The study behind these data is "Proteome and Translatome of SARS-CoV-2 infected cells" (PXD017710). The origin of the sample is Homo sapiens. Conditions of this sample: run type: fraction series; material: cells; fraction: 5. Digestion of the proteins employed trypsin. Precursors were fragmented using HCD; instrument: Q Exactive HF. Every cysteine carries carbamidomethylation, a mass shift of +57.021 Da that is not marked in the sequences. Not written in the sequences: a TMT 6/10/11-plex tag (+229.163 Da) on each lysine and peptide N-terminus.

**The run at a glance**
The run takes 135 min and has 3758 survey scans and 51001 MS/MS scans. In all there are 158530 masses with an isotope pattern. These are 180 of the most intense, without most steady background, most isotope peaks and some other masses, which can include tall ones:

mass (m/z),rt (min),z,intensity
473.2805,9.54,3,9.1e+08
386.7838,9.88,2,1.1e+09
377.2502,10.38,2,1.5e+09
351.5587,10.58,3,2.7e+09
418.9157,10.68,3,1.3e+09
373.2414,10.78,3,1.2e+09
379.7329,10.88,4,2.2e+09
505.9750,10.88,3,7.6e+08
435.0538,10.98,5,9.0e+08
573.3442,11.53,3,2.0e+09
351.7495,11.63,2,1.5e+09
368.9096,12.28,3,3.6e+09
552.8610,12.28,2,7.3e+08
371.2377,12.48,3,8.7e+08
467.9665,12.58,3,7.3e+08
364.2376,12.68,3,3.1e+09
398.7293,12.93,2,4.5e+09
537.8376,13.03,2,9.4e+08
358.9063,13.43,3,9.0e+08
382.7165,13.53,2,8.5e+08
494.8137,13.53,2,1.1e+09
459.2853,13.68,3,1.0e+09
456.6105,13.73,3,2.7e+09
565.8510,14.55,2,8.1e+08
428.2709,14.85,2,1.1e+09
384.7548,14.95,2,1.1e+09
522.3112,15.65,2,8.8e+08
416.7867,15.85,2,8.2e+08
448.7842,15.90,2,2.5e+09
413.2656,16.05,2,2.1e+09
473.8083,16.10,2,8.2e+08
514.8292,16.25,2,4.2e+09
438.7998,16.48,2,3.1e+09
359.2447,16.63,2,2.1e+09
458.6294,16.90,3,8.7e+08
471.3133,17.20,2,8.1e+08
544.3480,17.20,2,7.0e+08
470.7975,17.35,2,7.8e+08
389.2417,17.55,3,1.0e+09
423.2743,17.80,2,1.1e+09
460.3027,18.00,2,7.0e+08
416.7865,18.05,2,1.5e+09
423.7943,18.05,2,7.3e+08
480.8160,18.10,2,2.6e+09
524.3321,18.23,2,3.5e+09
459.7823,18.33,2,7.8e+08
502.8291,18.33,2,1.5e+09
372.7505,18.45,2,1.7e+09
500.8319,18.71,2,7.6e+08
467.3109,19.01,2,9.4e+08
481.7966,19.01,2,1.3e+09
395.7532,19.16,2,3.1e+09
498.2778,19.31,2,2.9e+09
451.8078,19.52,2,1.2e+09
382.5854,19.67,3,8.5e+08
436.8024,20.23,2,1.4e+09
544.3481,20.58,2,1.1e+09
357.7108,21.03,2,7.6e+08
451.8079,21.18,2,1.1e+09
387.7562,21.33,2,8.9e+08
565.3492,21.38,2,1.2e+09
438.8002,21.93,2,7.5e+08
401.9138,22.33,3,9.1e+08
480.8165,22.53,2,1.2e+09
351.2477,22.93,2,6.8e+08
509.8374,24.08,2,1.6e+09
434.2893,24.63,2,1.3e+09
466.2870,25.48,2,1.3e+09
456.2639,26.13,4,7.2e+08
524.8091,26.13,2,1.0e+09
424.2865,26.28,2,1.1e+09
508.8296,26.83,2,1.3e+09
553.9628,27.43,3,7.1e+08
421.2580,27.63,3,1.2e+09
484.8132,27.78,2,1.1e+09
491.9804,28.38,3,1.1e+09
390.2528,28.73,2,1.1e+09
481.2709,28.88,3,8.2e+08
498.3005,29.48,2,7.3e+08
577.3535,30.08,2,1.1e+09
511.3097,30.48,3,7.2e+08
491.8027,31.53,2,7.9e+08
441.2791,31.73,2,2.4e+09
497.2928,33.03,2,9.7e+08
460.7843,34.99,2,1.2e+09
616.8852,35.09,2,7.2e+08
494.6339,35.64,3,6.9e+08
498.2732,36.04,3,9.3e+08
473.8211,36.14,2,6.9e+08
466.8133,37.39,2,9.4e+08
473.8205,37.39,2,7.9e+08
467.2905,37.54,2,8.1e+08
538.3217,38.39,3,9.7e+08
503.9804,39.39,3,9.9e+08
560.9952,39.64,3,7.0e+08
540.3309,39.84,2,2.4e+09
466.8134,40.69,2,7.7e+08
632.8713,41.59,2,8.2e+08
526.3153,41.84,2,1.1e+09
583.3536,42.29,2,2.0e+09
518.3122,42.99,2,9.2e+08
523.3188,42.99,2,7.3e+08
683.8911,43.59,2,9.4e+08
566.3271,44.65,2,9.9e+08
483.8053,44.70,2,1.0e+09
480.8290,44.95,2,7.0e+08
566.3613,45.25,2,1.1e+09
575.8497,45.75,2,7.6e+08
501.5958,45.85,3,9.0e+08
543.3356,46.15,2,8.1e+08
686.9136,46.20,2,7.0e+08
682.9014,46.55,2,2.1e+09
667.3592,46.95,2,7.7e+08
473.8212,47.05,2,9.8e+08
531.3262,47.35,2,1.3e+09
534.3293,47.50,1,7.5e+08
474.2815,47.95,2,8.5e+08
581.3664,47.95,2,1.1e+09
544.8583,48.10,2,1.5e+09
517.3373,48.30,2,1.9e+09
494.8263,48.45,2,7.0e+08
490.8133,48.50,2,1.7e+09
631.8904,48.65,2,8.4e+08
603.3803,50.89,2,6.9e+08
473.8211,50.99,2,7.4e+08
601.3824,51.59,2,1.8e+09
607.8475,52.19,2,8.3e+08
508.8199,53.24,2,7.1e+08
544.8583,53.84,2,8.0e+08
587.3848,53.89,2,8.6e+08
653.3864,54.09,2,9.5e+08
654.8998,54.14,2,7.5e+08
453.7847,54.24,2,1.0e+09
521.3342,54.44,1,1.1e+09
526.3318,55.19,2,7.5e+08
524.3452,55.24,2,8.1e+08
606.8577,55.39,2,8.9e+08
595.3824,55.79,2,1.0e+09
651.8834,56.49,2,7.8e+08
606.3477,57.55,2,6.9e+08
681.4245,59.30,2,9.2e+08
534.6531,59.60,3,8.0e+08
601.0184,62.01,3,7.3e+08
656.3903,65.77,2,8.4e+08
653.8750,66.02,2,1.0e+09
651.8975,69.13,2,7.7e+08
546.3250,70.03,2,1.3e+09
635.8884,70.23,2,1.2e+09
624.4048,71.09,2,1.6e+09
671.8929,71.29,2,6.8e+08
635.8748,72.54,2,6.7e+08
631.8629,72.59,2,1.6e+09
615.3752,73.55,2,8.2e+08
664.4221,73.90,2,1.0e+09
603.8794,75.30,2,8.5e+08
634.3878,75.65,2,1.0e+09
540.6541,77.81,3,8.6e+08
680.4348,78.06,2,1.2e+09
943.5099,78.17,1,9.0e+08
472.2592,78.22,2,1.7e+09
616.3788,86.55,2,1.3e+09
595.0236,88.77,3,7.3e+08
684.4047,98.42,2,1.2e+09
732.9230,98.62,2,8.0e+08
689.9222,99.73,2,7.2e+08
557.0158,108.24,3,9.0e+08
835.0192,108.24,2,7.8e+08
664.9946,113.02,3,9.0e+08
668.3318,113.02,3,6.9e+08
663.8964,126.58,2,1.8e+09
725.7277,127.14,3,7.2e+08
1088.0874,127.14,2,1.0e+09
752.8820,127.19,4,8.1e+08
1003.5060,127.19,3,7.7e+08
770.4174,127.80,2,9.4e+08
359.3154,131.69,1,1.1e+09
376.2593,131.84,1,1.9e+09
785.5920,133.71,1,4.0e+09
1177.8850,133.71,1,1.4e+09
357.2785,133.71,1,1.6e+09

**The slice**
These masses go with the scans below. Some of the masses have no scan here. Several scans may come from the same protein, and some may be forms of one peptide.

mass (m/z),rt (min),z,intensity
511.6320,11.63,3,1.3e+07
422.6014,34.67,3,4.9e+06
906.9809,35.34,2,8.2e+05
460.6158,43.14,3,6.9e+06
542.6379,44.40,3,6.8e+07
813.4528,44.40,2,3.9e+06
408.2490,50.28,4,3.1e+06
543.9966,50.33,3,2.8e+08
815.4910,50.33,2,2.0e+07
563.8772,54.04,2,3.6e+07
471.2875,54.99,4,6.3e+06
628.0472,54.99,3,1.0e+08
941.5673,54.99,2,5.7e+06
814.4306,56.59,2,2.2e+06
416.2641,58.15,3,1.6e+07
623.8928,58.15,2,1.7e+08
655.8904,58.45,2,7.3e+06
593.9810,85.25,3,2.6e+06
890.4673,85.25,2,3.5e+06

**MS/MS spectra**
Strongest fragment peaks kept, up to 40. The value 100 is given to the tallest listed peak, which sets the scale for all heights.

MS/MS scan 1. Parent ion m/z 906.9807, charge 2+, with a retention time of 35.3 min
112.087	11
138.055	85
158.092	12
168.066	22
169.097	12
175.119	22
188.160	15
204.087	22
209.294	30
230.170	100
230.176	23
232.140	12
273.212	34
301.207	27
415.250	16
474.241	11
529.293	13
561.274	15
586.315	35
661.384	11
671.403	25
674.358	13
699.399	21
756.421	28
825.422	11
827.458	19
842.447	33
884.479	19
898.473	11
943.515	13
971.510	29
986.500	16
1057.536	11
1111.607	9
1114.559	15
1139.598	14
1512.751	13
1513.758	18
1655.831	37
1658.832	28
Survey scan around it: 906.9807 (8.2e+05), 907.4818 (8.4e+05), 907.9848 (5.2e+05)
Marked peaks: [(175.119, "y1"), (232.140, "y2"), (474.241, "y5"), (561.274, "y6"), (674.358, "y7"), (842.447, "y9"), (986.500, "y11"), (1057.536, "y12"), (1114.559, "y13"), (1512.751, "y19"), (301.207, "b1"), (415.250, "b3"), (529.293, "b5"), (586.315, "b6"), (699.399, "b7"), (756.421, "b8"), (827.458, "b9"), (884.479, "b10"), (971.510, "b11"), (1139.598, "b13"), (158.092, "y1-NH3"), (825.422, "y9-NH3"), (273.212, "a1"), (671.403, "a7"), (943.515, "a11"), (1111.607, "a13"), (898.473, "parent-NH3++"), (169.097, "internal PA"), (112.087, "immonium R-NH3"), (230.170, "tag ion"), (1513.758, "y19 13C")]
Proposed sequence: AGGGGGLGAGSPALSGGQGR, probability 0.99

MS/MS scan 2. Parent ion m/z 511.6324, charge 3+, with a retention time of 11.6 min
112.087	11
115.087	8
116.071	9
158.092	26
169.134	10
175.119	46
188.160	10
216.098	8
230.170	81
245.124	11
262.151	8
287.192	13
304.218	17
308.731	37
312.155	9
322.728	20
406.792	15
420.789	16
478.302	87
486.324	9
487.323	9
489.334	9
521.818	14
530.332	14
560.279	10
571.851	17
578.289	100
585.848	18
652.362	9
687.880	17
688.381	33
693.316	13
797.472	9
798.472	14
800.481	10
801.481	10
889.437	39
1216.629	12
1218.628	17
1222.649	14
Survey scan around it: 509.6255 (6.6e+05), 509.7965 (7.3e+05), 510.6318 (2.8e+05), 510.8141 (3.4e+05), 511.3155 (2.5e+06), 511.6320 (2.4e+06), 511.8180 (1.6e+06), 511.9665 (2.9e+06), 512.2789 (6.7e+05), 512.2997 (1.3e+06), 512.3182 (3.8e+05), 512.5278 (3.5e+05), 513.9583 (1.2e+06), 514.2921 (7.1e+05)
Marked peaks: [(175.119, "y1"), (262.151, "y2"), (578.289, "y5"), (693.316, "y6"), (889.437, "y8"), (287.192, "b1"), (322.728, "b2++"), (420.789, "b4++"), (478.302, "b5++"), (521.818, "b6++"), (585.848, "b7++"), (158.092, "y1-NH3"), (245.124, "y2-NH3"), (560.279, "y5-H2O"), (216.098, "internal SQ"), (312.155, "internal PVD"), (112.087, "immonium R-NH3"), (230.170, "tag ion")]
Proposed sequence: GKPVDSQTSR, probability 0.99

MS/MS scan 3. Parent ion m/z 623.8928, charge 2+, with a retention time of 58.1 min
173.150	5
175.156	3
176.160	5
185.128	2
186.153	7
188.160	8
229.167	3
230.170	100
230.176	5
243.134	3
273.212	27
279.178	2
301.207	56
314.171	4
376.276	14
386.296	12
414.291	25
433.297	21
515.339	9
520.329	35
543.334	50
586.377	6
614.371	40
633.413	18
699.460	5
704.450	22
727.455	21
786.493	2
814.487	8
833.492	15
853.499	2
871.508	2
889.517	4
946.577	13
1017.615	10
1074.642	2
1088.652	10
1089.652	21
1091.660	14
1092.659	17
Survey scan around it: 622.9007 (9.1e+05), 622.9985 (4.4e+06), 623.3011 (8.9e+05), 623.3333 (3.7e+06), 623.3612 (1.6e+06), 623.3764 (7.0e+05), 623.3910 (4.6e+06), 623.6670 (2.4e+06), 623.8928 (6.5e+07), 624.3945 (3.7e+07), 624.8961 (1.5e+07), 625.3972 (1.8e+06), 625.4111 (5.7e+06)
Marked peaks: [(376.276, "y1"), (433.297, "y2"), (520.329, "y3"), (633.413, "y4"), (704.450, "y5"), (833.492, "y6"), (946.577, "y7"), (301.207, "b1"), (414.291, "b2"), (543.334, "b3"), (614.371, "b4"), (727.455, "b5"), (814.487, "b6"), (871.508, "b7"), (853.499, "b7-H2O"), (273.212, "a1"), (386.296, "a2"), (515.339, "a3"), (586.377, "a4"), (699.460, "a5"), (786.493, "a6"), (185.128, "internal AL"), (243.134, "internal IE"), (314.171, "internal IEA"), (230.170, "tag ion")]
Proposed sequence: AIEALSGK, probability 0.99

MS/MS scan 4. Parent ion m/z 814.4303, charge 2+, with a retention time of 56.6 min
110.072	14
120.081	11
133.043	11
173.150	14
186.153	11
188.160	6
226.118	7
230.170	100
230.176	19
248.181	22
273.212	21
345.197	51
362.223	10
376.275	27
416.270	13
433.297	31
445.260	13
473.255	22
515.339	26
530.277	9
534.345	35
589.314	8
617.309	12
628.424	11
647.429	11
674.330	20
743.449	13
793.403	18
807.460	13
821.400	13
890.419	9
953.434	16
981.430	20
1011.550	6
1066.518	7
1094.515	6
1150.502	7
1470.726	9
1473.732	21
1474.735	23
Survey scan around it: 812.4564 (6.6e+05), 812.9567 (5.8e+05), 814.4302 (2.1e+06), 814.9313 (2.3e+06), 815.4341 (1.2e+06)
Marked peaks: [(376.275, "y1"), (433.297, "y2"), (534.345, "y3"), (647.429, "y4"), (807.460, "y5"), (1011.550, "y7"), (345.197, "b1"), (473.255, "b2"), (530.277, "b3"), (617.309, "b4"), (674.330, "b5"), (821.400, "b6"), (981.430, "b7"), (1094.515, "b8"), (416.270, "y2-NH3"), (445.260, "a2"), (589.314, "a4"), (793.403, "a6"), (953.434, "a7"), (1066.518, "a8"), (120.081, "immonium F"), (133.043, "immonium C(cam)"), (230.170, "tag ion")]
Proposed sequence: DQGSGFCITGK, probability 0.99

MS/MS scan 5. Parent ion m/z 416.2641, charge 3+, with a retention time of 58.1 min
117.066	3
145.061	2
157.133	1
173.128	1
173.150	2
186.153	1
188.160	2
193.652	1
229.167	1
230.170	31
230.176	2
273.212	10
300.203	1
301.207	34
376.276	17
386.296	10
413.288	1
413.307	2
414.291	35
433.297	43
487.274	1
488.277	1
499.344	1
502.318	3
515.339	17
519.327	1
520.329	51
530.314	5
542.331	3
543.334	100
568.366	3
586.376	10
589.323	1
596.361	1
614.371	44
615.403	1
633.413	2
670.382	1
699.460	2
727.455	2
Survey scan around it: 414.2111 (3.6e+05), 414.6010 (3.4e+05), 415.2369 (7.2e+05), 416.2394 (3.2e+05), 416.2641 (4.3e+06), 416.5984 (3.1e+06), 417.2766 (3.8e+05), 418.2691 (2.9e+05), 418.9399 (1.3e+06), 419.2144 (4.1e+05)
The same neutral mass as scan 3, in a different charge state and at about the same time. Recurring here: that scan's b2, b3, b4, b5, y1, y2, y3 and y4.
Marked peaks: [(376.276, "y1"), (433.297, "y2"), (520.329, "y3"), (633.413, "y4"), (301.207, "b1"), (414.291, "b2"), (543.334, "b3"), (614.371, "b4"), (727.455, "b5"), (502.318, "y3-H2O"), (615.403, "y4-H2O"), (596.361, "b4-H2O"), (273.212, "a1"), (386.296, "a2"), (515.339, "a3"), (586.376, "a4"), (699.460, "a5"), (117.066, "internal SG-CO"), (145.061, "internal SG"), (230.170, "tag ion")]
Proposed sequence: AIEALSGK, probability 0.99

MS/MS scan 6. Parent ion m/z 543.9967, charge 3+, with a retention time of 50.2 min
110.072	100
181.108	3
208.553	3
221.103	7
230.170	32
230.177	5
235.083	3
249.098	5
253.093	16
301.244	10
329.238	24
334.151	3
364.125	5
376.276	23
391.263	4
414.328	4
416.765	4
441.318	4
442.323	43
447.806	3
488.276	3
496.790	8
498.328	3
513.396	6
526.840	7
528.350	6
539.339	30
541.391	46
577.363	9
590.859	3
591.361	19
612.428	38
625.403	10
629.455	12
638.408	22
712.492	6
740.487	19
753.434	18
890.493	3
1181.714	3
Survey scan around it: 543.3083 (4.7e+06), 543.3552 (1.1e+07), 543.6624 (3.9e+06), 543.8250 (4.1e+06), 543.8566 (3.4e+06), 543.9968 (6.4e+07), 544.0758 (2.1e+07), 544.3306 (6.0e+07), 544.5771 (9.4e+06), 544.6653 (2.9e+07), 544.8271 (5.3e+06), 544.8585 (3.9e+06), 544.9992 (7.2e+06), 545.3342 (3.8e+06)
Marked peaks: [(376.276, "y1"), (539.339, "y2"), (638.408, "y3"), (753.434, "y4"), (890.493, "y5"), (329.238, "b1"), (442.323, "b2"), (541.391, "b3"), (612.428, "b4"), (740.487, "b5"), (496.790, "b7++"), (488.276, "b7-NH3++"), (301.244, "a1"), (414.328, "a2"), (513.396, "a3"), (712.492, "a5"), (253.093, "internal HD"), (110.072, "immonium H"), (230.170, "tag ion")]
Proposed sequence: VLVAQHDVYK, probability 0.99

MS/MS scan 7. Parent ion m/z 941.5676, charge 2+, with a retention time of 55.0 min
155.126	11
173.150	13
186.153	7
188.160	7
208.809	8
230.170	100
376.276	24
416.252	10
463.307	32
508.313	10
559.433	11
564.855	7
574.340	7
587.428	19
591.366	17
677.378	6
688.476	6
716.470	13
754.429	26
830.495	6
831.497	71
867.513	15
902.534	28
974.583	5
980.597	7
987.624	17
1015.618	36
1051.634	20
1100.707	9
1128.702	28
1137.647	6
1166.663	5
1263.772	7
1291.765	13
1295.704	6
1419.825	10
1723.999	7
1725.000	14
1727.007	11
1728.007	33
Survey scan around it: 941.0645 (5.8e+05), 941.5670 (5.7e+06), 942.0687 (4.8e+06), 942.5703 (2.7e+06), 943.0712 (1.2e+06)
Marked peaks: [(376.276, "y1"), (463.307, "y2"), (591.366, "y3"), (754.429, "y4"), (867.513, "y5"), (980.597, "y6"), (1051.634, "y7"), (1166.663, "y8"), (1295.704, "y9"), (587.428, "b1"), (716.470, "b2"), (831.497, "b3"), (902.534, "b4"), (1015.618, "b5"), (508.313, "b5++"), (1128.702, "b6"), (564.855, "b6++"), (1291.765, "b7"), (1419.825, "b8"), (574.340, "y3-NH3"), (559.433, "a1"), (688.476, "a2"), (987.624, "a5"), (1100.707, "a6"), (1263.772, "a7"), (230.170, "tag ion")]
Proposed sequence: KEDALLYQSK, probability 0.99

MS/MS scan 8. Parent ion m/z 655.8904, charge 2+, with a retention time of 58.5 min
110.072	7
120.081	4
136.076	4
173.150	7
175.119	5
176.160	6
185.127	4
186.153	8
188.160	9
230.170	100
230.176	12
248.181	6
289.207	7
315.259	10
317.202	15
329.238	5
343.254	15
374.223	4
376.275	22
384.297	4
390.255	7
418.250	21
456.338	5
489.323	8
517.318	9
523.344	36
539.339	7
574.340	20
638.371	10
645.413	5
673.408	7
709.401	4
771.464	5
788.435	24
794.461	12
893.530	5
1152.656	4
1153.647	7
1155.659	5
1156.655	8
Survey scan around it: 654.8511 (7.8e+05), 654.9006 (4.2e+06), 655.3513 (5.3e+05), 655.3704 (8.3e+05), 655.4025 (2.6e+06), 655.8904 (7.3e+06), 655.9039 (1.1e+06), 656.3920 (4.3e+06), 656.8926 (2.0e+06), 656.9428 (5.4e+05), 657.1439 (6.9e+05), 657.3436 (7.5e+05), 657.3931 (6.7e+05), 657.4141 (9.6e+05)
Marked peaks: [(376.275, "y1"), (523.344, "y2"), (638.371, "y3"), (794.461, "y5"), (893.530, "y6"), (317.202, "b1"), (418.250, "b2"), (517.318, "b3"), (574.340, "b4"), (673.408, "b5"), (788.435, "b6"), (289.207, "a1"), (390.255, "a2"), (489.323, "a3"), (645.413, "a5"), (120.081, "immonium F"), (230.170, "tag ion")]
Proposed sequence: STVGVDFK, probability 0.99

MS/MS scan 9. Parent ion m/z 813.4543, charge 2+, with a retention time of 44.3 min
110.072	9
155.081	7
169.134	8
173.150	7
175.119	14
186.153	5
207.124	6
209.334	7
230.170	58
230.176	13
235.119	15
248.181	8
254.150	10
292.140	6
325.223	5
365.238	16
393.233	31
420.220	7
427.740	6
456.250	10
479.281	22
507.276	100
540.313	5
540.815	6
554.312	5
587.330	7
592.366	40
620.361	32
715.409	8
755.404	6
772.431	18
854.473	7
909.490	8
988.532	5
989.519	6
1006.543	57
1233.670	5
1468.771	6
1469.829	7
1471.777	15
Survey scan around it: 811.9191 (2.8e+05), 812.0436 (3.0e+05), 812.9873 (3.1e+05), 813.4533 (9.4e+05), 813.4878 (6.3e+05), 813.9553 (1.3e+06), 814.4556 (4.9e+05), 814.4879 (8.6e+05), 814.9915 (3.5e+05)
Marked peaks: [(175.119, "y1"), (420.220, "y4"), (715.409, "y7"), (772.431, "y8"), (909.490, "y9"), (1006.543, "y10"), (1233.670, "y12"), (393.233, "b1"), (507.276, "b2"), (620.361, "b3"), (854.473, "b5"), (456.250, "b6++"), (554.312, "b8++"), (755.404, "y8-NH3"), (988.532, "y10-H2O"), (989.519, "y10-NH3"), (365.238, "a1"), (479.281, "a2"), (592.366, "a3"), (155.081, "internal GP"), (207.124, "internal PH-CO"), (235.119, "internal PH"), (254.150, "internal GPV"), (292.140, "internal PHG"), (587.330, "internal PHGPVV"), (110.072, "immonium H"), (230.170, "tag ion")]
Proposed sequence: YNIPHGPVVGSTR, probability 0.99

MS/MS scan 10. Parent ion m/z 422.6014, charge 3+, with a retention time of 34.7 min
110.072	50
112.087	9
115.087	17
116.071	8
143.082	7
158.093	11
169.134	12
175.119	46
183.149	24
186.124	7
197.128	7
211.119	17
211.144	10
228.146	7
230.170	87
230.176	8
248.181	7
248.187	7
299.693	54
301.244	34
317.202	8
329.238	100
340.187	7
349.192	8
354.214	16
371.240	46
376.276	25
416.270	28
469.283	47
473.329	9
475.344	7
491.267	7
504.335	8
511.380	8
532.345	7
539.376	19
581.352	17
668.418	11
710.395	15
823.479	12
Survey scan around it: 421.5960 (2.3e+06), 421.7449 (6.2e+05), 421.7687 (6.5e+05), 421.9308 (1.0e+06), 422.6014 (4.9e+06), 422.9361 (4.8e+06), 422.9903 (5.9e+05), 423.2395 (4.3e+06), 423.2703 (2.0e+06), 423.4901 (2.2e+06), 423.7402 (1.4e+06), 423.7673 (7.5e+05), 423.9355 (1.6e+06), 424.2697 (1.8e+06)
Marked peaks: [(175.119, "y1"), (371.240, "y3"), (186.124, "y3++"), (299.693, "y5++"), (469.283, "y8++"), (329.238, "b1"), (539.376, "b3"), (668.418, "b4"), (158.093, "y1-NH3"), (354.214, "y3-NH3"), (581.352, "y5-NH3"), (710.395, "y6-NH3"), (823.479, "y7-NH3"), (301.244, "a1"), (511.380, "a3"), (169.134, "internal PV-CO"), (183.149, "internal PL-CO"), (197.128, "internal PV"), (211.144, "internal PL"), (228.146, "internal AR"), (340.187, "internal PLE"), (112.087, "immonium R-NH3"), (230.170, "tag ion")]
Proposed sequence: VPLEARPVR, probability 0.99

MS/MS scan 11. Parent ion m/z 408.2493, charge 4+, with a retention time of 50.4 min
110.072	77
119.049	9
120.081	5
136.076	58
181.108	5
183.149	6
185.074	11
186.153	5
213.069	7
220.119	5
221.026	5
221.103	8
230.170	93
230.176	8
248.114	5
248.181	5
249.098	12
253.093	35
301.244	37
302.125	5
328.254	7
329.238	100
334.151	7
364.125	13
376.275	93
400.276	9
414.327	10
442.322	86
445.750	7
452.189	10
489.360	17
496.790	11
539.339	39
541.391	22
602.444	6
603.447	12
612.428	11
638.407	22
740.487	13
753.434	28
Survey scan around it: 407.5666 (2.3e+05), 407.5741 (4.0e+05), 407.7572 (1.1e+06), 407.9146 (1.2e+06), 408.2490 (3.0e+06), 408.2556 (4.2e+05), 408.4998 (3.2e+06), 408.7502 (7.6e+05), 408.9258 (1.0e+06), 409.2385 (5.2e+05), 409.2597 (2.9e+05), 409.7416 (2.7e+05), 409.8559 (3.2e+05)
The same neutral mass as scan 6, at another charge and at about the same time. The peaks in common include that scan's b3, b4, b5, b7++, y1, y2, y3 and y4.
Marked peaks: [(376.275, "y1"), (539.339, "y2"), (638.407, "y3"), (753.434, "y4"), (445.750, "y5++"), (329.238, "b1"), (442.322, "b2"), (541.391, "b3"), (612.428, "b4"), (740.487, "b5"), (496.790, "b7++"), (301.244, "a1"), (414.327, "a2"), (253.093, "internal HD"), (452.189, "internal AQHD"), (110.072, "immonium H"), (136.076, "immonium Y"), (230.170, "tag ion")]
Proposed sequence: VLVAQHDVYK, probability 0.99

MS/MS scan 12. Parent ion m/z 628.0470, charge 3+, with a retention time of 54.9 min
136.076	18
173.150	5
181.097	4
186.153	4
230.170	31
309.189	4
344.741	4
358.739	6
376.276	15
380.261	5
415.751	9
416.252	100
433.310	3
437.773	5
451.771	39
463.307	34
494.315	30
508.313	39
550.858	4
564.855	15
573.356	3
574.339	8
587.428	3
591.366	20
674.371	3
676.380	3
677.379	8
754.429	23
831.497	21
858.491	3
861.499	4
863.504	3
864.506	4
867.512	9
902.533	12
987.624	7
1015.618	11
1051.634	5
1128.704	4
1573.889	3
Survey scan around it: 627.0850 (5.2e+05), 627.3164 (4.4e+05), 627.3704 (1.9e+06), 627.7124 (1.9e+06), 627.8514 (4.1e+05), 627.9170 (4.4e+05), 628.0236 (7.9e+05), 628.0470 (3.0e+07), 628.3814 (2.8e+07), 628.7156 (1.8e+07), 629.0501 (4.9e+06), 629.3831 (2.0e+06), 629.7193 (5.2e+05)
Same neutral mass as scan 7, at another charge and at about the same time. The peaks in common include that scan's b6, b6++, y1, y2, y3, y4, y5 and y7.
Marked peaks: [(376.276, "y1"), (463.307, "y2"), (591.366, "y3"), (754.429, "y4"), (867.512, "y5"), (1051.634, "y7"), (587.428, "b1"), (358.739, "b2++"), (831.497, "b3"), (416.252, "b3++"), (902.533, "b4"), (451.771, "b4++"), (1015.618, "b5"), (508.313, "b5++"), (1128.704, "b6"), (564.855, "b6++"), (573.356, "y3-H2O"), (574.339, "y3-NH3"), (987.624, "a5"), (136.076, "immonium Y"), (230.170, "tag ion")]
Proposed sequence: KEDALLYQSK, probability 0.99

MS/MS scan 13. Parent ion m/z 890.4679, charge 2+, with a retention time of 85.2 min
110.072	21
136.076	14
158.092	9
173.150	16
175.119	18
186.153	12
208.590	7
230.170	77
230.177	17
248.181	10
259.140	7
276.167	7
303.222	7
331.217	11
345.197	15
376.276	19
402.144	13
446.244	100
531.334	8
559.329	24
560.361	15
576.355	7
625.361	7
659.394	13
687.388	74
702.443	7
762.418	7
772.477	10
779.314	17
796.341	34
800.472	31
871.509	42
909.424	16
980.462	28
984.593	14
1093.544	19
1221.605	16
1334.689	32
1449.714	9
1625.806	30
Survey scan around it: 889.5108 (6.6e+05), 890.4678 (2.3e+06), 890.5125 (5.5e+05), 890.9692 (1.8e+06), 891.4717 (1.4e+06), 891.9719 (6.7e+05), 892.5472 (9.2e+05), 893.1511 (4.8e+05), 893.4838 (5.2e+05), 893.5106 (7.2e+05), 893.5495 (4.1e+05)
Marked peaks: [(175.119, "y1"), (796.341, "y7"), (909.424, "y8"), (980.462, "y9"), (1093.544, "y10"), (1221.605, "y11"), (1334.689, "y12"), (1449.714, "y13"), (331.217, "b1"), (446.244, "b2"), (559.329, "b3"), (687.388, "b4"), (800.472, "b5"), (871.509, "b6"), (984.593, "b7"), (158.092, "y1-NH3"), (779.314, "y7-NH3"), (303.222, "a1"), (531.334, "a3"), (659.394, "a4"), (772.477, "a5"), (402.144, "internal PSGC"), (136.076, "immonium Y"), (230.170, "tag ion")]
Proposed sequence: TDIQIALPSGCYGR, probability 0.99

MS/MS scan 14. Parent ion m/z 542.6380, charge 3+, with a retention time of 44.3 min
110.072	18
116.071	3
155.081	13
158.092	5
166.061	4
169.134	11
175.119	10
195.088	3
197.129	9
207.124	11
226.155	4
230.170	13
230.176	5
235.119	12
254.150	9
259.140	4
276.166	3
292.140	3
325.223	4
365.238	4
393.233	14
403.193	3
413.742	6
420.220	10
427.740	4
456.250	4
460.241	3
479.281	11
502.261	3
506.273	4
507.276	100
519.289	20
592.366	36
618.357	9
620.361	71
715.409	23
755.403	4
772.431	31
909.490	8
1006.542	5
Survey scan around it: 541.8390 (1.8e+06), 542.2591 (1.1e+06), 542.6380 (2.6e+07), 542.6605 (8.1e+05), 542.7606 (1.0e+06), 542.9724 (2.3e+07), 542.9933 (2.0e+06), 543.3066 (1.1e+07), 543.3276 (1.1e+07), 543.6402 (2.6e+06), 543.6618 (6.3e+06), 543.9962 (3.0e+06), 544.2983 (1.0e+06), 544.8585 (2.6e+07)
The same neutral mass as scan 9, in a different charge state and at about the same time. Shared peaks include that scan's b3, b6++, y1, y4, y7, y8, y9 and y10.
Marked peaks: [(175.119, "y1"), (276.166, "y2"), (420.220, "y4"), (519.289, "y5"), (618.357, "y6"), (715.409, "y7"), (772.431, "y8"), (909.490, "y9"), (1006.542, "y10"), (393.233, "b1"), (507.276, "b2"), (620.361, "b3"), (427.740, "b5++"), (456.250, "b6++"), (158.092, "y1-NH3"), (259.140, "y2-NH3"), (403.193, "y4-NH3"), (502.261, "y5-NH3"), (755.403, "y8-NH3"), (365.238, "a1"), (479.281, "a2"), (592.366, "a3"), (155.081, "internal GP"), (169.134, "internal PV-CO"), (195.088, "internal HG"), (197.129, "internal PV"), (207.124, "internal PH-CO"), (235.119, "internal PH"), (254.150, "internal GPV"), (292.140, "internal PHG"), (110.072, "immonium H"), (230.170, "tag ion")]
Proposed sequence: YNIPHGPVVGSTR, probability 0.99

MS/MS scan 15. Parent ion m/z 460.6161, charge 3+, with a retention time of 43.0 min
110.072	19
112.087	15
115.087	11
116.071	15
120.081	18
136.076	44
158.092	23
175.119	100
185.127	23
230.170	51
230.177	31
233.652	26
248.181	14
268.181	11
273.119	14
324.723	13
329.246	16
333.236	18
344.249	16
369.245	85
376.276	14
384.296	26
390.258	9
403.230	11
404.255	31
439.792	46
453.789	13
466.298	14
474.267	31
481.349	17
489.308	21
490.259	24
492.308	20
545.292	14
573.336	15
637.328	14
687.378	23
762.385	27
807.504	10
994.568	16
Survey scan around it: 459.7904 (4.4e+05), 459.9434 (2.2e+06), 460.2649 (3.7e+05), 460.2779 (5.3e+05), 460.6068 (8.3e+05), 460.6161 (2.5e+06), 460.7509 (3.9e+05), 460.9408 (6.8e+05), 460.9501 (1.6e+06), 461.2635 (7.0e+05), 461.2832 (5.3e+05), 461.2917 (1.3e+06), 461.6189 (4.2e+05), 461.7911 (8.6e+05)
Marked peaks: [(175.119, "y1"), (403.230, "y3"), (474.267, "y4"), (573.336, "y5"), (687.378, "y6"), (994.568, "y9"), (807.504, "b5"), (404.255, "b5++"), (453.789, "b6++"), (489.308, "b7++"), (158.092, "y1-NH3"), (273.119, "y2-NH3"), (466.298, "b2-NH3"), (233.652, "b2-NH3++"), (112.087, "immonium R-NH3"), (230.170, "tag ion")]
Proposed sequence: RPPINVAIDR, probability 0.99

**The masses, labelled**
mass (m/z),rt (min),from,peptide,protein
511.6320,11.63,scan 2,GKPVDSQTSR,HBS1L
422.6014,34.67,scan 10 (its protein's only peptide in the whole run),VPLEARPVR,PPCS (rests on one peptide)
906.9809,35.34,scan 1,AGGGGGLGAGSPALSGGQGR,RAB12
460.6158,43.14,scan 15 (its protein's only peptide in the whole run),RPPINVAIDR,RPP30 (rests on one peptide)
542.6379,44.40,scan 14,YNIPHGPVVGSTR,EMD
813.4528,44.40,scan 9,YNIPHGPVVGSTR,EMD
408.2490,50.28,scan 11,VLVAQHDVYK,ETFA
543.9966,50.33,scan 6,VLVAQHDVYK,ETFA
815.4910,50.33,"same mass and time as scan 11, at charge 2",VLVAQHDVYK,ETFA
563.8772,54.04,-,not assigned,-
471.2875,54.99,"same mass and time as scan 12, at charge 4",KEDALLYQSK,EMD
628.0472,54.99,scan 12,KEDALLYQSK,EMD
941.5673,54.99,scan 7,KEDALLYQSK,EMD
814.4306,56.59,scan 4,DQGSGFCITGK,HBS1L
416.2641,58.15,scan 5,AIEALSGK,IGF2BP3
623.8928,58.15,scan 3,AIEALSGK,IGF2BP3
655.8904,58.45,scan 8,STVGVDFK,RAB12
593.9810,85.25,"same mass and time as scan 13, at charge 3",TDIQIALPSGCYGR,DUT
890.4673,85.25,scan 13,TDIQIALPSGCYGR,DUT

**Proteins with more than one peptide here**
- Scans 1 and 8: 2 peptides of Ras-related protein Rab-12 (RAB12, Q6IQ22). These scans cover residues 11-30 and 73-80 of its 244 residues.
- Scans 2 and 4: 2 peptides of HBS1-like protein (HBS1L, Q9Y450). These scans cover residues 144-153 and 498-508 of its 684 residues.
- Scans 7, 9, 12 and 14: 2 peptides of Emerin (EMD, P50402). These scans cover residues 19-31 and 79-88 of its 254 residues.